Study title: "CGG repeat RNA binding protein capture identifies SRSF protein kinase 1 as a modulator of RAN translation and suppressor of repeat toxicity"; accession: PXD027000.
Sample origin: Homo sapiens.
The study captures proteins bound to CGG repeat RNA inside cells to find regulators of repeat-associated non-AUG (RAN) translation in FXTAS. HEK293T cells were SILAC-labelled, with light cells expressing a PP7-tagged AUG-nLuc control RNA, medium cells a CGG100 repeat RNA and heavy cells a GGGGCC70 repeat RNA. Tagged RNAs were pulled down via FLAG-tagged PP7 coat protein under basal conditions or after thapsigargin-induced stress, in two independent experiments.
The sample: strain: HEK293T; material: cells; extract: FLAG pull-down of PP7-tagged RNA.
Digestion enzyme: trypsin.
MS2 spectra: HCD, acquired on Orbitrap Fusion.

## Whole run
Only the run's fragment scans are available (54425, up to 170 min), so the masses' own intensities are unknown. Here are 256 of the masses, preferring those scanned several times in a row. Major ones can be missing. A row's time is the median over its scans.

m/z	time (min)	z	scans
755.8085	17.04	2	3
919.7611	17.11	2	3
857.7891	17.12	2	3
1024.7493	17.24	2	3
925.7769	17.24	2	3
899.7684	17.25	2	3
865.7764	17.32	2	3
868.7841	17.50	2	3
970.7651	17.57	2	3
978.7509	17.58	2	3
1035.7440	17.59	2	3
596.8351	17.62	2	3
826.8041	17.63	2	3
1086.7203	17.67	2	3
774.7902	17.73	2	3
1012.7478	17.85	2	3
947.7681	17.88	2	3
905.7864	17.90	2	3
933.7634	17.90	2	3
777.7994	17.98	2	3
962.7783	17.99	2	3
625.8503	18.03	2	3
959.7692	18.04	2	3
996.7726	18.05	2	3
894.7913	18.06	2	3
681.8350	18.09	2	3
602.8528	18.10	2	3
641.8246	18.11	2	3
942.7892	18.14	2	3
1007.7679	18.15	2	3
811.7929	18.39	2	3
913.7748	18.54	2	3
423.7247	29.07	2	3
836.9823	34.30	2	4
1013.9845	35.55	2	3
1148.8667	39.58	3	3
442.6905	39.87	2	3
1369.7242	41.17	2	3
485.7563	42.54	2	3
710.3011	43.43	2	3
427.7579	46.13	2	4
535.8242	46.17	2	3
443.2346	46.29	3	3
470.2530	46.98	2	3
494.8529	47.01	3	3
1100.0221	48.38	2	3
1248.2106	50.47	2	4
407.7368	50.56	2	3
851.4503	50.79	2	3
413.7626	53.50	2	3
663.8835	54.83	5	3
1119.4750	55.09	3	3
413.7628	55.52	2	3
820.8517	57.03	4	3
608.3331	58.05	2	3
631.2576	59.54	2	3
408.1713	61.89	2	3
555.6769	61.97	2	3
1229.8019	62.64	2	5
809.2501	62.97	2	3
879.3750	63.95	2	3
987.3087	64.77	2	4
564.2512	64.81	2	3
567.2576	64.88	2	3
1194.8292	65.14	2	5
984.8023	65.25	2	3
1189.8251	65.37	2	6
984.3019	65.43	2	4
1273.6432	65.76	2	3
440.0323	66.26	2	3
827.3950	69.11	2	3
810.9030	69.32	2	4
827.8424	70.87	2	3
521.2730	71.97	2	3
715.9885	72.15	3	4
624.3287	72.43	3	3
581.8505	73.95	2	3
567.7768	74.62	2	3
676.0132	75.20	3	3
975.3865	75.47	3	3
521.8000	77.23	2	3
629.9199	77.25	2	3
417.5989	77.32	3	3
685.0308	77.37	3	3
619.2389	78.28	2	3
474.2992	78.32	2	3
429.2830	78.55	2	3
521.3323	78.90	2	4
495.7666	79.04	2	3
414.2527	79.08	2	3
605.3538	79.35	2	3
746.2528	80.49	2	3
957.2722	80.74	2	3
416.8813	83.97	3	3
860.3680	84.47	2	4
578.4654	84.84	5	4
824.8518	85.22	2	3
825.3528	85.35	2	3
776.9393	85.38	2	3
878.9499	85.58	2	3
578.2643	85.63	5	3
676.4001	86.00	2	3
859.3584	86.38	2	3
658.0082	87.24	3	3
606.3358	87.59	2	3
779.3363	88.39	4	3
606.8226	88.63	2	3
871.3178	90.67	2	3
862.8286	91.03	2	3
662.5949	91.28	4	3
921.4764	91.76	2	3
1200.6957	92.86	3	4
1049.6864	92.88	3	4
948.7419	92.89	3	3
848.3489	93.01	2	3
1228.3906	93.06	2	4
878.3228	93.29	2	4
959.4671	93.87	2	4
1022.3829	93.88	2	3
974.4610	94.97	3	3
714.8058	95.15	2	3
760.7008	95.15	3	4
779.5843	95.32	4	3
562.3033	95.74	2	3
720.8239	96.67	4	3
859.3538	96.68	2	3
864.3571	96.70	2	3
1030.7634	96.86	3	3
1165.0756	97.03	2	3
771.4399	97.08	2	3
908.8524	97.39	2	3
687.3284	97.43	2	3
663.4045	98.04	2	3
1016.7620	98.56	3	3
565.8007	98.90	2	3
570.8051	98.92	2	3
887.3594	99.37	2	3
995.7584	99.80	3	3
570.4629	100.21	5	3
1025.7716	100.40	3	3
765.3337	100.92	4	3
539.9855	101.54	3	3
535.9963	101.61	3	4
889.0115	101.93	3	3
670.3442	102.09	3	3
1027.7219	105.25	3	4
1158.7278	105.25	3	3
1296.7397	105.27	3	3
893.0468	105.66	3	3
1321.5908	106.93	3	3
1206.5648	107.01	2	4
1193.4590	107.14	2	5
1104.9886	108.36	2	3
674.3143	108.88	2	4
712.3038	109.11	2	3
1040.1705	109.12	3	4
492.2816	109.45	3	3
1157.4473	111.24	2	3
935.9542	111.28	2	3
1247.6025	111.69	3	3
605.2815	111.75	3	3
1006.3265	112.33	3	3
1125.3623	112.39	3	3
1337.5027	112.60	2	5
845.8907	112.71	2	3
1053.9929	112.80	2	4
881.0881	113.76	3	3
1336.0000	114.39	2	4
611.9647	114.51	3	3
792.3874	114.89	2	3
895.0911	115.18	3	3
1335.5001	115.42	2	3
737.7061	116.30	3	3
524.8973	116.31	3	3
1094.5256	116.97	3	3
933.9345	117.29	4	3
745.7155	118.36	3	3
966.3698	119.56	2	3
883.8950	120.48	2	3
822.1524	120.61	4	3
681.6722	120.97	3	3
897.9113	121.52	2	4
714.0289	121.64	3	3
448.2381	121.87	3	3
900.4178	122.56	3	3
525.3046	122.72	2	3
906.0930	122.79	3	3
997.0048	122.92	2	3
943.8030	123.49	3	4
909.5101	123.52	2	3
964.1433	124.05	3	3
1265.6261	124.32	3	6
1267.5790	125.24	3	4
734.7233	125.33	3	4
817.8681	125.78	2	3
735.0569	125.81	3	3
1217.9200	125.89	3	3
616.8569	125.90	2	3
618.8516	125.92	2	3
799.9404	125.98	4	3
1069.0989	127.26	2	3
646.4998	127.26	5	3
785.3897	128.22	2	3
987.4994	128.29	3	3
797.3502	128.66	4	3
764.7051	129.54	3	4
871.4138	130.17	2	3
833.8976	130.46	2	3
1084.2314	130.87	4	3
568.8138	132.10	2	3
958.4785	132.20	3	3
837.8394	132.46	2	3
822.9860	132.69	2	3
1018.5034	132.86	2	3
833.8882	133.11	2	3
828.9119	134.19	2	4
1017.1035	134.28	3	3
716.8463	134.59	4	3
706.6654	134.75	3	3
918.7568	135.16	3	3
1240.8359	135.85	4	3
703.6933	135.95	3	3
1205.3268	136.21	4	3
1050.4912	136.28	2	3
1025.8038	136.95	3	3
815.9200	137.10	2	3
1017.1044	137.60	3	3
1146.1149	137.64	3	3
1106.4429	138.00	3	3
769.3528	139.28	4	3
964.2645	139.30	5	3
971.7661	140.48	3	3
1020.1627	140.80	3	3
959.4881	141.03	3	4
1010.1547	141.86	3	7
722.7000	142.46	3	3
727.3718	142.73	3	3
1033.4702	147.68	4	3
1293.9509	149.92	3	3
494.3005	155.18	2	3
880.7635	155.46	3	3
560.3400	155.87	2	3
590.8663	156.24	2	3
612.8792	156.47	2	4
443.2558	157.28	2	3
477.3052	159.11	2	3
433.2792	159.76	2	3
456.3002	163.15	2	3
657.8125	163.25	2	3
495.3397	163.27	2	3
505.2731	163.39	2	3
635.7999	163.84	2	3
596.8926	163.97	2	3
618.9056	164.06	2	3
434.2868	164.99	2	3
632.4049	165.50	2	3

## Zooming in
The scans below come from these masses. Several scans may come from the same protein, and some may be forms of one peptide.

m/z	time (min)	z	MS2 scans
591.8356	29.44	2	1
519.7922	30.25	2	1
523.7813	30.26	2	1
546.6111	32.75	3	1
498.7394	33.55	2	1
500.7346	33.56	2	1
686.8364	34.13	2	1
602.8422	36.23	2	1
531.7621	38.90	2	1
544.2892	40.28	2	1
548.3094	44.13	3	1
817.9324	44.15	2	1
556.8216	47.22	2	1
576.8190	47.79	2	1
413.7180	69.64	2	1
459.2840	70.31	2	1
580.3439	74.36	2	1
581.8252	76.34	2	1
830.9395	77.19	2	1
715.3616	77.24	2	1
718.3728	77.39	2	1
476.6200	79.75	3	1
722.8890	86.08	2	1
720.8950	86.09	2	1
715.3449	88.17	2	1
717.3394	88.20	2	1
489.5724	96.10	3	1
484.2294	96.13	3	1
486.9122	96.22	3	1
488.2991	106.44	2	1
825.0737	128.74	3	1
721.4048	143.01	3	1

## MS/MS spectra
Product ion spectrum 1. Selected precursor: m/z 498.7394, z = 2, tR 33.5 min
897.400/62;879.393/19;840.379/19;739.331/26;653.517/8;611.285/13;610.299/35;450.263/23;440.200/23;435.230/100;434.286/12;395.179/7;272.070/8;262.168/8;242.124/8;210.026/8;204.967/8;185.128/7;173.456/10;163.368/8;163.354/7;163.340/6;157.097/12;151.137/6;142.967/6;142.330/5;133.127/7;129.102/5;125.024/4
Peak labels:
  151.137 y1
  450.263 y4
  739.331 y6
  840.379 y7
  897.400 y8
  157.097 b2
  133.127 y1-H2O
  262.168 y2-NH3
  879.393 y8-H2O
  440.200 y8-H2O^2
  129.102 a2
Candidates:
1. VGTEC[Carbamidomethyl]GNQK[Label:2H(4)]: 0.99
Protein: Filamin-A (FLNA, P21333)

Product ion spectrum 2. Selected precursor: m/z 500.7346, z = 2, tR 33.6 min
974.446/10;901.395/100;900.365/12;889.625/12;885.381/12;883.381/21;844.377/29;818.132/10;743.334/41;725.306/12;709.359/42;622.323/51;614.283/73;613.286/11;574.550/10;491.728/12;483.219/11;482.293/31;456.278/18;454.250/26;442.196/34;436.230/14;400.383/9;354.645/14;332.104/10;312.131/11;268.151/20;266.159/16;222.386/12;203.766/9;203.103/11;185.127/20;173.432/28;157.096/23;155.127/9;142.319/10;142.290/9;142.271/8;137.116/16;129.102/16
Against scan 1, this peptide measures about 3.99 Da heavier. The peaks in common include scan 1's b2. Shifted by that mass: that scan's y1 to 155.127, y4 to 454.250, y6 to 743.334, y7 to 844.377, y8 to 901.395.
Peak labels:
  155.127 y1
  454.250 y4
  614.283 y5
  743.334 y6
  844.377 y7
  901.395 y8
  157.096 b2
  137.116 y1-H2O
  266.159 y2-NH3
  725.306 y6-H2O
  883.381 y8-H2O
  442.196 y8-H2O^2
  129.102 a2
  491.728 parent-H2O^2
  332.104 internal C[Carbamidomethyl]GN
Candidates:
1. VGTEC[Carbamidomethyl]GNQK[Label:13C(6)15N(2)]: 0.99
Protein: Filamin-A (FLNA, P21333)

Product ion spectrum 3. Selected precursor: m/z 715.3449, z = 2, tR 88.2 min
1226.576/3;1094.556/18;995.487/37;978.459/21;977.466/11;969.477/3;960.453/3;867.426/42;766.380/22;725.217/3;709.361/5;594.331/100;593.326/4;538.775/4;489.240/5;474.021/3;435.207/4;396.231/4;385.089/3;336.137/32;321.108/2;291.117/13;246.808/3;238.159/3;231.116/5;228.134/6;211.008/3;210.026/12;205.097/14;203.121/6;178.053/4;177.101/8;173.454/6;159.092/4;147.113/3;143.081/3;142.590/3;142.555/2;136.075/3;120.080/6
Peak labels:
  238.159 y2
  396.231 y4
  594.331 y6
  709.361 y7
  766.380 y8
  867.426 y9
  995.487 y10
  1094.556 y11
  205.097 b2
  336.137 b3
  435.207 b4
  978.459 y10-NH3
  489.240 y10-H2O^2
  538.775 y11-H2O^2
  177.101 a2
  203.121 internal MV-CO
  228.134 internal VQ
  231.116 internal MV
  120.080 immonium F
Candidates:
1. GFMVQTGDPTGTGR[Label:13C(6)]: 0.99
Protein: Peptidyl-prolyl cis-trans isomerase-like 3 (PPIL3, Q9H2H8)

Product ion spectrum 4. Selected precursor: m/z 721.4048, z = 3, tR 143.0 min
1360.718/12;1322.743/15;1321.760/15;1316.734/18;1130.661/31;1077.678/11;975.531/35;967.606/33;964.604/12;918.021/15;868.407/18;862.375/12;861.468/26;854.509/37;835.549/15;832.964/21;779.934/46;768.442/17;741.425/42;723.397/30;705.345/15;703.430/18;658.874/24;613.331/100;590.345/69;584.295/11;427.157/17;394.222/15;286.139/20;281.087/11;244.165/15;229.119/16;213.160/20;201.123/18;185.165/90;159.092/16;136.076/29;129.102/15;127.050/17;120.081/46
Peak labels:
  394.222 y3
  590.345 y5
  703.430 y6
  835.549 y7
  1077.678 y9
  768.442 y13^2
  832.964 y14^2
  918.021 y16^2
  975.531 y17^2
  213.160 b2
  185.165 a2
  286.139 internal IDG
Candidates:
1. VIDGLETLDELEK[Label:2H(4)]LPVNEK[Label:2H(4)]: 0.99
Protein: Peptidyl-prolyl cis-trans isomerase-like 3 (PPIL3, Q9H2H8)

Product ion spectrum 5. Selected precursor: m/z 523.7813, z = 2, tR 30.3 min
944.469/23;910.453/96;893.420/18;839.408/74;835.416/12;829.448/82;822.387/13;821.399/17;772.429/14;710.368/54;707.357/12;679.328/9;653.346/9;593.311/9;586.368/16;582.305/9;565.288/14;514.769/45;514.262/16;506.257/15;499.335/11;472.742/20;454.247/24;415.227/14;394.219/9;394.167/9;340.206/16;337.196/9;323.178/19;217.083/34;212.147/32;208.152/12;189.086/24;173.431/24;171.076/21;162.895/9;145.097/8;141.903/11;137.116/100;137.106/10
Peak labels:
  212.147 y2
  340.206 y3
  454.247 y4
  582.305 y5
  653.346 y6
  710.368 y7
  839.408 y8
  910.453 y9
  208.152 b2
  337.196 b3
  394.219 b4
  593.311 b6
  707.357 b7
  835.416 b8
  137.116 y1-H2O
  323.178 y3-NH3
  565.288 y5-NH3
  821.399 y8-H2O
  822.387 y8-NH3
  893.420 y9-NH3
  514.769 parent-H2O^2
Candidates:
1. K[Label:13C(6)15N(2)]AEGAQNQGK[Label:13C(6)15N(2)]: 0.99
Protein: Ribosome-binding protein 1 (RRBP1, Q9P2E9)

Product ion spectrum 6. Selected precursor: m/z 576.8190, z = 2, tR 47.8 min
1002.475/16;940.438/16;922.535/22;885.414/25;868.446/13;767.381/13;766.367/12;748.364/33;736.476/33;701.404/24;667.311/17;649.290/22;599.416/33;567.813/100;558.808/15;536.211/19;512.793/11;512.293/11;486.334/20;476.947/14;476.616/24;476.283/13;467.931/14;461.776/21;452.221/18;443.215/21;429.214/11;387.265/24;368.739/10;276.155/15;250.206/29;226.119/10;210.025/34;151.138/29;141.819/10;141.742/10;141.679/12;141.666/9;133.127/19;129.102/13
Peak labels:
  151.138 y1
  250.206 y2
  387.265 y3
  486.334 y4
  599.416 y5
  736.476 y6
  368.739 y6^2
  922.535 y8
  461.776 y8^2
  512.293 y9^2
  667.311 b6
  766.367 b7
  452.221 b8^2
  133.127 y1-H2O
  536.211 b5-H2O
  649.290 b6-H2O
  748.364 b7-H2O
  885.414 b8-H2O
  443.215 b8-H2O^2
  567.813 parent-H2O^2
  512.793 y9^2 13C
Candidates:
1. ETGEHLVHVK[Label:2H(4)]: 0.99
Protein: Filamin-A (FLNA, P21333)

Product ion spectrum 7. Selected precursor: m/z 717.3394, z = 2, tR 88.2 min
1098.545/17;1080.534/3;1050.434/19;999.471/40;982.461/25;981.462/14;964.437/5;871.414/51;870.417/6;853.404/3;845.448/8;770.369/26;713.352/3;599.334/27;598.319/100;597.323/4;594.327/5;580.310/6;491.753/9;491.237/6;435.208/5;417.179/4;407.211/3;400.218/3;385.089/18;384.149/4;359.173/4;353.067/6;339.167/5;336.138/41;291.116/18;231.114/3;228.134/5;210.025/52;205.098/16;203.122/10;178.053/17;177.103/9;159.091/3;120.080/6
Compared with scan 3, the neutral mass is about 3.99 Da heavier. Recurring here: that scan's b2, b3 and b4. Moved by the same mass: that scan's y4 to 400.218, y6 to 598.319, y7 to 713.352, y8 to 770.369, y9 to 871.414.
Peak labels:
  400.218 y4
  598.319 y6
  713.352 y7
  770.369 y8
  871.414 y9
  999.471 y10
  1098.545 y11
  205.098 b2
  336.138 b3
  435.208 b4
  580.310 y6-H2O
  853.404 y9-H2O
  981.462 y10-H2O
  982.461 y10-NH3
  491.237 y10-H2O^2
  1080.534 y11-H2O
  177.103 a2
  407.211 a4
  203.122 internal MV-CO
  228.134 internal VQ
  231.114 internal MV
  359.173 internal MVQ
  120.080 immonium F
Candidates:
1. GFMVQTGDPTGTGR[Label:13C(6)15N(4)]: 0.99
Protein: Peptidyl-prolyl cis-trans isomerase-like 3 (PPIL3, Q9H2H8)

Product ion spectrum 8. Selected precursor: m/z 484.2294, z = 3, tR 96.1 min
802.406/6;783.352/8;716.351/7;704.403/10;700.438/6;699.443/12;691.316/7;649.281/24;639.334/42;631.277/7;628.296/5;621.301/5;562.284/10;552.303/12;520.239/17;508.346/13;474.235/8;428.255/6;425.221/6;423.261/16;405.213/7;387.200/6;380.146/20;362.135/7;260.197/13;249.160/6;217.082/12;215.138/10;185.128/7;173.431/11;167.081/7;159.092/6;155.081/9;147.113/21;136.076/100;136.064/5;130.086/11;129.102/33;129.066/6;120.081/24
Peak labels:
  147.113 y1
  260.197 y2
  423.261 y3
  552.303 y4
  639.334 y5
  802.406 y6
  405.213 b3
  520.239 b4
  649.281 b5
  129.102 y1-H2O
  130.086 y1-NH3
  387.200 b3-H2O
  631.277 b5-H2O
  217.082 internal SE
  362.135 internal EYS-H2O
  380.146 internal EYS
  120.081 immonium F
  136.076 immonium Y
Candidates:
1. KFEDEYSEYLK: 0.99
Protein: Peptidyl-prolyl cis-trans isomerase-like 3 (PPIL3, Q9H2H8)

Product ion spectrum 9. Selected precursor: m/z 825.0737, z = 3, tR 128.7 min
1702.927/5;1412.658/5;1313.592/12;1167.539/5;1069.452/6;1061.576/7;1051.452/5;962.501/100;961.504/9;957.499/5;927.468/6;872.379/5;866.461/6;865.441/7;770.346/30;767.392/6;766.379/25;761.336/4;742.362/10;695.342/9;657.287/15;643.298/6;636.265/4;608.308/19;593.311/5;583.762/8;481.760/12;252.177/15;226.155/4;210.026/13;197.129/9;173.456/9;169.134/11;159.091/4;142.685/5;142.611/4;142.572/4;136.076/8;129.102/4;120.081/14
Peak labels:
  252.177 y2
  608.308 y6
  695.342 y7
  766.379 y8
  865.441 y9
  962.501 y10
  481.760 y10^2
  1061.576 y11
  770.346 b6
  1069.452 b9
  583.762 b10^2
  1313.592 b11
  657.287 b11^2
  1412.658 b12
  1051.452 b9-H2O
  169.134 internal VP-CO
  197.129 internal VP
  120.081 immonium F
Candidates:
1. FNEEHIPDSPFVVPVASPSGDAR[Label:13C(6)]: 0.99
Protein: Filamin-A (FLNA, P21333)

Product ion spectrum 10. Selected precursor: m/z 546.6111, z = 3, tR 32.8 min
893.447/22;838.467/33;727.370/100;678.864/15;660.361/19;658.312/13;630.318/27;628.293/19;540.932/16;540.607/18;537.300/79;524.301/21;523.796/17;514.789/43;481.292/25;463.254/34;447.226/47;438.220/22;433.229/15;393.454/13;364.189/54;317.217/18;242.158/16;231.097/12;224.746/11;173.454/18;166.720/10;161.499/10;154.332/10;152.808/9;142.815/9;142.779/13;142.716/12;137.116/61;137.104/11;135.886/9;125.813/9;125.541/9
Peak labels:
  242.158 y2
  630.318 y6
  727.370 y7
  364.189 y7^2
  137.116 y1-H2O
  628.293 b5-H2O
  893.447 b7-H2O
  447.226 b7-H2O^2
  540.607 parent-H2O^3
  540.932 parent-NH3^3
Candidates:
1. EK[Label:13C(6)15N(2)]EHNK[Label:13C(6)15N(2)]EPDSSVSK[Label:13C(6)15N(2)]: 0.60
Protein: Splicing regulatory glutamine/lysine-rich protein 1 (SREK1, Q8WXA9), if the peptide is right

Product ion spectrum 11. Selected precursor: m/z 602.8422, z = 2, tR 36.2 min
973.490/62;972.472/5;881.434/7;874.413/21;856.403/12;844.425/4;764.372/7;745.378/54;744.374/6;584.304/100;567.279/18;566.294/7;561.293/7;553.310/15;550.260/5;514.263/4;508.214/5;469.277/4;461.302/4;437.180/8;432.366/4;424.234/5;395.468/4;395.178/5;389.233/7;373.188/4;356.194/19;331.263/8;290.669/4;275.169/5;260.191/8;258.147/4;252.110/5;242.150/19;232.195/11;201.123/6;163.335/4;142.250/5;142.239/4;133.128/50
Peak labels:
  424.234 y4
  561.293 y5
  745.378 y7
  373.188 y7^2
  874.413 y8
  973.490 y9
  553.310 y10^2
  232.195 b2
  331.263 b3
  133.128 y1-H2O
  856.403 y8-H2O
  437.180 internal PSHD
  508.214 internal PSHDA
Candidates:
1. VK[Label:2H(4)]VEPSHDASK[Label:2H(4)]: 0.99
Protein: Filamin-A (FLNA, P21333)

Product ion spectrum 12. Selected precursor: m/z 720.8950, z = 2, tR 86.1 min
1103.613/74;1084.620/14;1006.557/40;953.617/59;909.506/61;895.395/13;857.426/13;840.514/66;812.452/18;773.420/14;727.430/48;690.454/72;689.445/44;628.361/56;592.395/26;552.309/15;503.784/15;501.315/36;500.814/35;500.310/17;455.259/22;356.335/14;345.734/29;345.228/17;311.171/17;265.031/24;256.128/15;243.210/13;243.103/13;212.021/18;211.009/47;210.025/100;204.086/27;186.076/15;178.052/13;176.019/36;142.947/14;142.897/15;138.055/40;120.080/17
Peak labels:
  628.361 y6
  727.430 y7
  840.514 y8
Candidates:
1. AGNNMLLVGVHGPR[Label:13C(6)]: 0.85
Protein: Filamin-A (FLNA, P21333)

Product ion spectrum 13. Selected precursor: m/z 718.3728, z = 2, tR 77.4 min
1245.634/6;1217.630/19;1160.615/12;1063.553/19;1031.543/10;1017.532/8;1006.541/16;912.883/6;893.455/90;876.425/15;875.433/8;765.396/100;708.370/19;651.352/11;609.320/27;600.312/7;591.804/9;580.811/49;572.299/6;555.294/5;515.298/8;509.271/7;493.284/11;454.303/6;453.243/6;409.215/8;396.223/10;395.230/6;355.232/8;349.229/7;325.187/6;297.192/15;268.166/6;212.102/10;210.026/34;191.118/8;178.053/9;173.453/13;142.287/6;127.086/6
Peak labels:
  349.229 y3
  493.284 y5
  651.352 y7
  708.370 y8
  765.396 y9
  893.455 y10
  1006.541 y11
  1063.553 y12
  1160.615 y13
  580.811 y13^2
  1217.630 y14
  609.320 y14^2
  875.433 y10-H2O
  876.425 y10-NH3
  572.299 y13-NH3^2
  600.312 y14-H2O^2
  191.118 a2
  212.102 internal GPG
  268.166 internal PGL
  325.187 internal GPGL
  396.223 internal PGLQ
  453.243 internal PGLQG
Candidates:
1. AFGPGLQGGSAGSPAR[Label:13C(6)]: 0.99
Protein: Filamin-A (FLNA, P21333)

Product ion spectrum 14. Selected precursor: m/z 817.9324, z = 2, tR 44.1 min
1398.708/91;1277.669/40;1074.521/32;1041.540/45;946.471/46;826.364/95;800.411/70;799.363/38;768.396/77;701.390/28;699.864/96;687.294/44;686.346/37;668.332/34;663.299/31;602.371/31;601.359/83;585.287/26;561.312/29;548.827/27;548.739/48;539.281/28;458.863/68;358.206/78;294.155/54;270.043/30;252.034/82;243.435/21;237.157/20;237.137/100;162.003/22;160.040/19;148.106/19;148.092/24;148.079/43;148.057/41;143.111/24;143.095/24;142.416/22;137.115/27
Peak labels:
  358.206 y3
  701.390 y6
  1398.708 y14
  699.864 y14^2
  768.396 y15^2
  237.137 b2
  294.155 b3
  561.312 b6
  1277.669 b13
Candidates:
1. VHGPGIQSGTTNKPNK: 0.90
Protein: Filamin-A (FLNA, P21333)

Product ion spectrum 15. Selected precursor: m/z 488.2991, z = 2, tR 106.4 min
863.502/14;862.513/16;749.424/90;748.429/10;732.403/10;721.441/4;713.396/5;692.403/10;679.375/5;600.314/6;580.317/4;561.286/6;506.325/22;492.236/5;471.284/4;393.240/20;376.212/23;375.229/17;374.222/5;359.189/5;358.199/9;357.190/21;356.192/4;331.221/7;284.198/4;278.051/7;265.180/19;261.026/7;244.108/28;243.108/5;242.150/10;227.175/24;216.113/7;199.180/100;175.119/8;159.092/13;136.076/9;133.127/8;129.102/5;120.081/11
Peak labels:
  265.180 y2
  393.240 y3
  506.325 y4
  692.403 y5
  749.424 y6
  862.513 y7
  227.175 b2
  284.198 b3
  133.127 y1-H2O
  375.229 y3-H2O
  376.212 y3-NH3
  732.403 y6-NH3
  199.180 a2
  216.113 internal GW-CO
  242.150 internal IQ
  243.108 internal QN
  244.108 internal GW
  356.192 internal IQN
  357.190 internal LGW
  159.092 immonium W
Candidates:
1. LLGWIQNK[Label:2H(4)]: 0.99
Protein: Filamin-A (FLNA, P21333) (or a close relative)

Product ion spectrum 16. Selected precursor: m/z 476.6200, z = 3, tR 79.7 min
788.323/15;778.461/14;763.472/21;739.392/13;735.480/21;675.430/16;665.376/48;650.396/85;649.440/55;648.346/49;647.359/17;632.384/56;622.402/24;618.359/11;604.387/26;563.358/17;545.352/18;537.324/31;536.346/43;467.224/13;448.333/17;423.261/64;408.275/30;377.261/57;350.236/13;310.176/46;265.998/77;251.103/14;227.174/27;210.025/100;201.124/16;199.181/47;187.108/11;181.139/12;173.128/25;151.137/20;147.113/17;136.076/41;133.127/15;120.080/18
Peak labels:
  151.137 y1
  408.275 y4
  537.324 y5
  665.376 y6
  778.461 y7
  377.261 b3
  563.358 b5
  650.396 b6
  763.472 b7
  133.127 y1-H2O
  647.359 y6-H2O
  648.346 y6-NH3
  545.352 b5-H2O
  632.384 b6-H2O
  622.402 a6
  735.480 a7
Candidates:
1. R[Label:13C(6)]LTVSSLQESGLK[Label:2H(4)]: 0.99
Protein: Filamin-A (FLNA, P21333)

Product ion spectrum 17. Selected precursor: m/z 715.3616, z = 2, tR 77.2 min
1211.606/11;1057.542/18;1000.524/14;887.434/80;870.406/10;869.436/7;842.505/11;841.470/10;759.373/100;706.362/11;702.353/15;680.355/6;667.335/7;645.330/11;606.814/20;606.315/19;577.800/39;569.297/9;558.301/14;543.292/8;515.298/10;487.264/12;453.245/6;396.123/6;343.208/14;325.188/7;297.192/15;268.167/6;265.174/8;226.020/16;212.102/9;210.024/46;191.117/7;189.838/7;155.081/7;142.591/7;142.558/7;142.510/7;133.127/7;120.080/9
Relative to scan 13, the neutral mass is about 6.02 Da lighter. Shifted by that mass: scan 13's y3 to 343.208, y5 to 487.264, y7 to 645.330, y8 to 702.353, y9 to 759.373.
Peak labels:
  343.208 y3
  487.264 y5
  558.301 y6
  645.330 y7
  702.353 y8
  759.373 y9
  887.434 y10
  1000.524 y11
  1057.542 y12
  577.800 y13^2
  1211.606 y14
  606.315 y14^2
  543.292 b6
  869.436 y10-H2O
  870.406 y10-NH3
  191.117 a2
  515.298 a6
  706.362 parent-H2O^2
  155.081 internal GP
  212.102 internal GPG
  268.167 internal PGL
  325.188 internal GPGL
  453.245 internal PGLQG
  120.080 immonium F
  606.814 y14^2 13C
Candidates:
1. AFGPGLQGGSAGSPAR: 0.99
Protein: Filamin-A (FLNA, P21333)

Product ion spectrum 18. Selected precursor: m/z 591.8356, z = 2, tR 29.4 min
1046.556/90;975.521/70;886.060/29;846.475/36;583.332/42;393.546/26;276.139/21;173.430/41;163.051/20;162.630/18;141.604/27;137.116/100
Compared with scan 5, this peptide measures about 136.11 Da heavier. Shifted by that mass: scan 5's y7 to 846.475 (y8 here), y8 to 975.521 (y9 here), y9 to 1046.556 (y10 here).
Peak labels:
  846.475 y8
  975.521 y9
  1046.556 y10
  137.116 y1-H2O
  583.332 parent-NH3^2
Candidates:
1. K[Label:13C(6)15N(2)]AEGAQNQGK[Label:13C(6)15N(2)]K[Label:13C(6)15N(2)]: 0.90
Protein: Ribosome-binding protein 1 (RRBP1, Q9P2E9)

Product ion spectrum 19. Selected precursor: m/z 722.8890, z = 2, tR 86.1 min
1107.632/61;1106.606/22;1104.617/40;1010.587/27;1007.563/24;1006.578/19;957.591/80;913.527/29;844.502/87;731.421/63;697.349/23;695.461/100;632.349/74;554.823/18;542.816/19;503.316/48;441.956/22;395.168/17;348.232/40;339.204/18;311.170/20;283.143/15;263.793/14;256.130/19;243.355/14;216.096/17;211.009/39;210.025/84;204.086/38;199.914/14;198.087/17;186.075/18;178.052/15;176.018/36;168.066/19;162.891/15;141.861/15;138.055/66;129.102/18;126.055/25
Against scan 12, this peptide measures about 3.99 Da heavier. Moved by the same mass: scan 12's y6 to 632.349, y7 to 731.421, y8 to 844.502.
Peak labels:
  339.204 y3
  632.349 y6
  731.421 y7
  844.502 y8
  957.591 y9
Candidates:
1. AGNNMLLVGVHGPR[Label:13C(6)15N(4)]: 0.90
Protein: Filamin-A (FLNA, P21333)

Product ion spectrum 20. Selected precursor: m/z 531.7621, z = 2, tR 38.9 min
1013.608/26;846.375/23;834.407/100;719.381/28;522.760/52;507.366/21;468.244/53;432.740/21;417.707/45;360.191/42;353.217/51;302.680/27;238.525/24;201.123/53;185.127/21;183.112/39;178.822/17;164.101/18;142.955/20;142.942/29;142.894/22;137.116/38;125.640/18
Peak labels:
  185.127 y1
  353.217 y3
  468.244 y4
  302.680 y5^2
  719.381 y6
  360.191 y6^2
  834.407 y7
  417.707 y7^2
  201.123 a2
  522.760 parent-H2O^2
Candidates:
1. EVDDK[Label:13C(6)15N(2)]DAPR[Label:13C(6)15N(4)]: 0.99
Protein: Splicing regulatory glutamine/lysine-rich protein 1 (SREK1, Q8WXA9)

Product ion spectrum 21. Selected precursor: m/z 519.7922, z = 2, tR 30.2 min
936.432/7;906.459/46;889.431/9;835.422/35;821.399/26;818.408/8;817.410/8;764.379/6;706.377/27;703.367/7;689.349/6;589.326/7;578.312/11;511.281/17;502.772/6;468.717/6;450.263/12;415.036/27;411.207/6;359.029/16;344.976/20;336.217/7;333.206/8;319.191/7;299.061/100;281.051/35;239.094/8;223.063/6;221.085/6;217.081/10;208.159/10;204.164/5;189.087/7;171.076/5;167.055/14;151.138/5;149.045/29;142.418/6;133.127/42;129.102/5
Peak labels:
  151.138 y1
  208.159 y2
  336.217 y3
  450.263 y4
  578.312 y5
  706.377 y7
  835.422 y8
  906.459 y9
  204.164 b2
  333.206 b3
  589.326 b6
  703.367 b7
  133.127 y1-H2O
  319.191 y3-NH3
  689.349 y7-NH3
  817.410 y8-H2O
  889.431 y9-NH3
  511.281 parent-NH3^2
  818.408 y8-H2O 13C
Candidates:
1. K[Label:2H(4)]AEGAQNQGK[Label:2H(4)]: 0.99
Protein: Ribosome-binding protein 1 (RRBP1, Q9P2E9)

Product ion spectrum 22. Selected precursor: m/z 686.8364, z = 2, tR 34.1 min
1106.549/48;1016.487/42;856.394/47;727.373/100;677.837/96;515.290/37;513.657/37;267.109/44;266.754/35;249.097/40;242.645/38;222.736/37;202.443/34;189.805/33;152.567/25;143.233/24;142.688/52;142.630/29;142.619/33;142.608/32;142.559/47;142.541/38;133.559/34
Peak labels:
  515.290 y5
  727.373 y7
  1106.549 y10
  267.109 b2
  249.097 b2-H2O
  677.837 parent-H2O^2
Candidates:
1. EHNK[Label:13C(6)15N(2)]EPDSSVSK[Label:13C(6)15N(2)]: 0.50
Protein: Splicing regulatory glutamine/lysine-rich protein 1 (SREK1, Q8WXA9), if the peptide is right

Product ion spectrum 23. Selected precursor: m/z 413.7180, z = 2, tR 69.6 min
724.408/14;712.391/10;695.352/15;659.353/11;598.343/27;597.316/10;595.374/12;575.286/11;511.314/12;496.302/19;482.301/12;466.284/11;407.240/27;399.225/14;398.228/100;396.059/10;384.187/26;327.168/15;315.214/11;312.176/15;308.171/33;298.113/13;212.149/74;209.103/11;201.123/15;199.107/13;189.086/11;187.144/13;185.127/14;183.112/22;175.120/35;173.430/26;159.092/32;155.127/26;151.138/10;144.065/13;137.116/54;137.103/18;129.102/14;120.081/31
Peak labels:
  155.127 y1
  212.149 y2
  398.228 y3
  511.314 y4
  598.343 y5
  712.391 y6
  137.116 y1-H2O
  695.352 y6-NH3
  298.113 b4-H2O
  159.092 immonium W
Candidates:
1. GGNSIWGK[Label:13C(6)15N(2)]: 0.99
Protein: Peptidyl-prolyl cis-trans isomerase-like 3 (PPIL3, Q9H2H8)

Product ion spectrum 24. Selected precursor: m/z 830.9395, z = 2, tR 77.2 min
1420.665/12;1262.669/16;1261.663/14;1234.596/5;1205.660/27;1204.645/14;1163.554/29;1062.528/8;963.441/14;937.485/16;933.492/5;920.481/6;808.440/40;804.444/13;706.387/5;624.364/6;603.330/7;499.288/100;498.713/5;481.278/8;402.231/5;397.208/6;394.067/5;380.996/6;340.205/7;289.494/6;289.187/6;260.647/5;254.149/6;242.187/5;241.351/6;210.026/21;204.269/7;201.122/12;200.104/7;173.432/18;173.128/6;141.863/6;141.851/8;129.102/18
Peak labels:
  340.205 y3
  624.364 y6
  808.440 y8
  937.485 y9
  1204.645 y12
  1261.663 y13
  201.122 b2
  254.149 b3-H2O
  706.387 b8-H2O
  173.128 a2
  397.208 internal PGLE
  1262.669 y13 13C
Candidates:
1. VTAQGPGLEPSGNIANK[Label:13C(6)15N(2)]: 0.90
Protein: Filamin-A (FLNA, P21333)

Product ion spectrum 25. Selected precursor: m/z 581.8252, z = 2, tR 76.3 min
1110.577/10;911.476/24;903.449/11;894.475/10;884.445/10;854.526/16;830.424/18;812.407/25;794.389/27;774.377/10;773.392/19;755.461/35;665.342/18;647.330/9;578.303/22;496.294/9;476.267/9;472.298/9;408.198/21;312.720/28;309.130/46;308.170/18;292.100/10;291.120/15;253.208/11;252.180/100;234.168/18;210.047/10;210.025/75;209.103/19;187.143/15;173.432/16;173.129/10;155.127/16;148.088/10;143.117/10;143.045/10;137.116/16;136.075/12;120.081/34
Peak labels:
  155.127 y1
  252.180 y2
  755.461 y7
  854.526 y8
  496.294 y9^2
  309.130 b3
  408.198 b4
  578.303 b6
  665.342 b7
  812.407 b8
  911.476 b9
  137.116 y1-H2O
  234.168 y2-H2O
  291.120 b3-H2O
  292.100 b3-NH3
  647.330 b7-H2O
  794.389 b8-H2O
  120.081 immonium F
Candidates:
1. NGHVGISFVPK[Label:13C(6)15N(2)]: 0.99
Protein: Filamin-A (FLNA, P21333)

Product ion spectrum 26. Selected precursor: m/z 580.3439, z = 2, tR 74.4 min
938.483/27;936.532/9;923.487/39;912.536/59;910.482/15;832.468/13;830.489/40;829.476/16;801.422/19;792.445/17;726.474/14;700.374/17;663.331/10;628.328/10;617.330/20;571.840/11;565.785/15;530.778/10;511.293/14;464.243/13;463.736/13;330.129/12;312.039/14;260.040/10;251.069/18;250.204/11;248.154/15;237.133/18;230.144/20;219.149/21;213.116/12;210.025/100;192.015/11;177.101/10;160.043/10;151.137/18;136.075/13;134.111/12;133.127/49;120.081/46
Peak labels:
  151.137 y1
  250.204 y2
  726.474 y6
  912.536 y8
  248.154 b2
  910.482 b8
  133.127 y1-H2O
  134.111 y1-NH3
  230.144 b2-H2O
  571.840 parent-NH3^2
  136.075 immonium Y
Candidates:
1. DK[Label:2H(4)]GEYTLVVK[Label:2H(4)]: 0.70
Protein: Filamin-A (FLNA, P21333), if the peptide is right

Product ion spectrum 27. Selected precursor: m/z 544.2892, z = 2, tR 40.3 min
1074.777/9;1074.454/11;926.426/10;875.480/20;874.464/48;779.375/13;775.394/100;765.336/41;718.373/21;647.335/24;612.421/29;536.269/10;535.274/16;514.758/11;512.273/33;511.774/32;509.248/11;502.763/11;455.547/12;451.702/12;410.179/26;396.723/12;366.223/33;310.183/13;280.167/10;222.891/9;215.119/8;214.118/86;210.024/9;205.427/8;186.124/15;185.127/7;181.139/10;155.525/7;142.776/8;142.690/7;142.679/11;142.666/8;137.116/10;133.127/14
Peak labels:
  366.223 y3
  647.335 y6
  718.373 y7
  775.394 y8
  874.464 y9
  214.118 b2
  137.116 y1-H2O
  186.124 a2
Candidates:
1. VNVGAGSHPNK[Label:13C(6)15N(2)]: 0.99
Protein: Filamin-A (FLNA, P21333)

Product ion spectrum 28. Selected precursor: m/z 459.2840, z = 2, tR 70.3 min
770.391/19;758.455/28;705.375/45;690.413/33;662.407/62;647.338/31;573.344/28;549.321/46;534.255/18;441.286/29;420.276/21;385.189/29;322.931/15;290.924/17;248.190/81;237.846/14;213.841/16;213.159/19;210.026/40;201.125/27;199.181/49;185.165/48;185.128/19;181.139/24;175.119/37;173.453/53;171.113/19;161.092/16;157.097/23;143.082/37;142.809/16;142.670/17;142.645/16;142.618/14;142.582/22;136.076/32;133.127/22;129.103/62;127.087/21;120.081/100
Peak labels:
  248.190 y2
  420.276 y4
  549.321 y5
  662.407 y6
  143.082 b2
  133.127 y1-H2O
  758.455 y7-NH3
Candidates:
1. AAILETAPK[Label:2H(4)]: 0.99
Protein: Ribosome-binding protein 1 (RRBP1, Q9P2E9)

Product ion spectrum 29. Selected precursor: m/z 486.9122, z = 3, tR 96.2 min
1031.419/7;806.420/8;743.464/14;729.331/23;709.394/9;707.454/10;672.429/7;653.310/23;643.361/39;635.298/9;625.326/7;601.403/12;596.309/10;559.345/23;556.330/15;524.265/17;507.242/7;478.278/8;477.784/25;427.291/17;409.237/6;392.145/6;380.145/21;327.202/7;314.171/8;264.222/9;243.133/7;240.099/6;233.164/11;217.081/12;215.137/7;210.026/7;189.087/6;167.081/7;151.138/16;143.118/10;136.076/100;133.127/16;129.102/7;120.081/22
Peak labels:
  151.138 y1
  264.222 y2
  427.291 y3
  556.330 y4
  643.361 y5
  806.420 y6
  409.237 b3
  524.265 b4
  653.310 b5
  133.127 y1-H2O
  507.242 b4-NH3
  635.298 b5-H2O
  189.087 internal SE-CO
  217.081 internal SE
  380.145 internal EYS
  392.145 internal FED
  120.081 immonium F
  136.076 immonium Y
Candidates:
1. K[Label:2H(4)]FEDEYSEYLK[Label:2H(4)]: 0.99
Protein: Peptidyl-prolyl cis-trans isomerase-like 3 (PPIL3, Q9H2H8)

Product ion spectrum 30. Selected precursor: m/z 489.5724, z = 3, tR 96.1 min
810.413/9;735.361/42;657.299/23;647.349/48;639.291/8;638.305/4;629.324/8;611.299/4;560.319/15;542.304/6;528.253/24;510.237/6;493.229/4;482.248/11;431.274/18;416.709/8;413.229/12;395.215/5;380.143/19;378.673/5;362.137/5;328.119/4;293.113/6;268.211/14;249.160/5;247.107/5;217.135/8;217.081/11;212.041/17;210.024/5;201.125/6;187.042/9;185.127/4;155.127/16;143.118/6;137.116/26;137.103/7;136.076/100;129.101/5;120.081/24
Peak labels:
  155.127 y1
  268.211 y2
  431.274 y3
  560.319 y4
  647.349 y5
  810.413 y6
  413.229 b3
  528.253 b4
  657.299 b5
  137.116 y1-H2O
  542.304 y4-H2O
  395.215 b3-H2O
  639.291 b5-H2O
  217.081 internal SE
  293.113 internal EY
  362.137 internal EYS-H2O
  380.143 internal EYS
  493.229 internal SEYL
  120.081 immonium F
  136.076 immonium Y
Candidates:
1. K[Label:13C(6)15N(2)]FEDEYSEYLK[Label:13C(6)15N(2)]: 0.99
Protein: Peptidyl-prolyl cis-trans isomerase-like 3 (PPIL3, Q9H2H8)

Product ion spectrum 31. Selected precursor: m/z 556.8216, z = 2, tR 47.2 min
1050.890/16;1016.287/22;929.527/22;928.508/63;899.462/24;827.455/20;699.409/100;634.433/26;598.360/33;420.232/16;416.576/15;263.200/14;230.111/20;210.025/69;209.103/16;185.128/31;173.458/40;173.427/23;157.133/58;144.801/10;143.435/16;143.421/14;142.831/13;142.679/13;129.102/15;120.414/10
Peak labels:
  598.360 y6
  699.409 y7
  827.455 y8
  928.508 y9
  185.128 b2
  157.133 a2
  230.111 internal TQ
Candidates:
1. ALTQTGGPHVK[Label:2H(4)]: 0.80
Protein: Filamin-A (FLNA, P21333), if the peptide is right

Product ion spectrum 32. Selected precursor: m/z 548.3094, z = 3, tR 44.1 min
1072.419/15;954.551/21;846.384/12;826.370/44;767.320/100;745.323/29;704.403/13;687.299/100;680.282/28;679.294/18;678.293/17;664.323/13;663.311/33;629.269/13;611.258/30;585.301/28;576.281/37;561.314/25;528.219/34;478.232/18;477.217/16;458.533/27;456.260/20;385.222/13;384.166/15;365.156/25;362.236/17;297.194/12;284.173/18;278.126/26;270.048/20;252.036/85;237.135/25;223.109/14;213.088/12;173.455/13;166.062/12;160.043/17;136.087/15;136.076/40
Peak labels:
  362.236 y3
  954.551 y9
  237.135 b2
  561.314 b6
Candidates:
1. VHGPGIQSGTTNK[Label:2H(4)]PNK[Label:2H(4)]: 0.30
Protein: Filamin-A (FLNA, P21333), if the peptide is right

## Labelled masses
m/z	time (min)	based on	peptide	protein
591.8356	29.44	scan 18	K[Label:13C(6)15N(2)]AEGAQNQGK[Label:13C(6)15N(2)]K[Label:13C(6)15N(2)]	RRBP1
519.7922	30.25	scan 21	K[Label:2H(4)]AEGAQNQGK[Label:2H(4)]	RRBP1
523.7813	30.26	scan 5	K[Label:13C(6)15N(2)]AEGAQNQGK[Label:13C(6)15N(2)]	RRBP1
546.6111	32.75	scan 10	EK[Label:13C(6)15N(2)]EHNK[Label:13C(6)15N(2)]EPDSSVSK[Label:13C(6)15N(2)] (uncertain)	SREK1, if the peptide is right
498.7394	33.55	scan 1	VGTEC[Carbamidomethyl]GNQK[Label:2H(4)]	FLNA
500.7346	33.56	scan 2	VGTEC[Carbamidomethyl]GNQK[Label:13C(6)15N(2)]	FLNA
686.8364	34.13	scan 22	EHNK[Label:13C(6)15N(2)]EPDSSVSK[Label:13C(6)15N(2)] (uncertain)	SREK1, if the peptide is right
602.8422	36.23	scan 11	VK[Label:2H(4)]VEPSHDASK[Label:2H(4)]	FLNA
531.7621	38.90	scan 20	EVDDK[Label:13C(6)15N(2)]DAPR[Label:13C(6)15N(4)]	SREK1
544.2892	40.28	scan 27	VNVGAGSHPNK[Label:13C(6)15N(2)]	FLNA
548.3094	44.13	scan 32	VHGPGIQSGTTNK[Label:2H(4)]PNK[Label:2H(4)] (only a guess)	FLNA, if the peptide is right
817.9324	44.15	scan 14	VHGPGIQSGTTNKPNK	FLNA
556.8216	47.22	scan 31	ALTQTGGPHVK[Label:2H(4)] (uncertain)	FLNA, if the peptide is right
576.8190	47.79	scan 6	ETGEHLVHVK[Label:2H(4)]	FLNA
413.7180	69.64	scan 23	GGNSIWGK[Label:13C(6)15N(2)]	PPIL3
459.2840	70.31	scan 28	AAILETAPK[Label:2H(4)]	RRBP1
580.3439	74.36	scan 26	DK[Label:2H(4)]GEYTLVVK[Label:2H(4)] (uncertain)	FLNA, if the peptide is right
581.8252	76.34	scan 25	NGHVGISFVPK[Label:13C(6)15N(2)]	FLNA
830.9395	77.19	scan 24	VTAQGPGLEPSGNIANK[Label:13C(6)15N(2)]	FLNA
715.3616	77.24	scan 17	AFGPGLQGGSAGSPAR	FLNA
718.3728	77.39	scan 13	AFGPGLQGGSAGSPAR[Label:13C(6)]	FLNA
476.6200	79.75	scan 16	R[Label:13C(6)]LTVSSLQESGLK[Label:2H(4)]	FLNA
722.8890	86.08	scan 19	AGNNMLLVGVHGPR[Label:13C(6)15N(4)]	FLNA
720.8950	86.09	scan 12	AGNNMLLVGVHGPR[Label:13C(6)]	FLNA
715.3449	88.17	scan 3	GFMVQTGDPTGTGR[Label:13C(6)]	PPIL3
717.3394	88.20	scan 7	GFMVQTGDPTGTGR[Label:13C(6)15N(4)]	PPIL3
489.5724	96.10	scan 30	K[Label:13C(6)15N(2)]FEDEYSEYLK[Label:13C(6)15N(2)]	PPIL3
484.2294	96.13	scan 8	KFEDEYSEYLK	PPIL3
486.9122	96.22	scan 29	K[Label:2H(4)]FEDEYSEYLK[Label:2H(4)]	PPIL3
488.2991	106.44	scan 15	LLGWIQNK[Label:2H(4)]	FLNA (or a close relative)
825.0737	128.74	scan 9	FNEEHIPDSPFVVPVASPSGDAR[Label:13C(6)]	FLNA
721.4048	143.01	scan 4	VIDGLETLDELEK[Label:2H(4)]LPVNEK[Label:2H(4)]	PPIL3

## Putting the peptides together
- Scans 1, 2, 6, 9, 11, 12, 13, 14, 15, 16, 17, 19, 24, 25 and 27: 12 peptides of Filamin-A (FLNA, P21333). These scans cover residues 172-179, 384-400, 570-578, 761-771, 864-874, 1072-1087, 1360-1375, 2004-2024, 2311-2346 and 2585-2598 of its 2647 residues. 1 of the peptides could also come from a close relative. Scans 26, 31 and 32 may belong here too.
- Scans 3, 4, 7, 8, 23, 29 and 30: 4 peptides of Peptidyl-prolyl cis-trans isomerase-like 3 (PPIL3, Q9H2H8). These scans cover residues 48-80 and 121-139 of its 161 residues.
- Scans 5, 18, 21 and 28: 3 peptides of Ribosome-binding protein 1 (RRBP1, Q9P2E9). These scans cover residues 167-175 and 261-271 of its 1410 residues.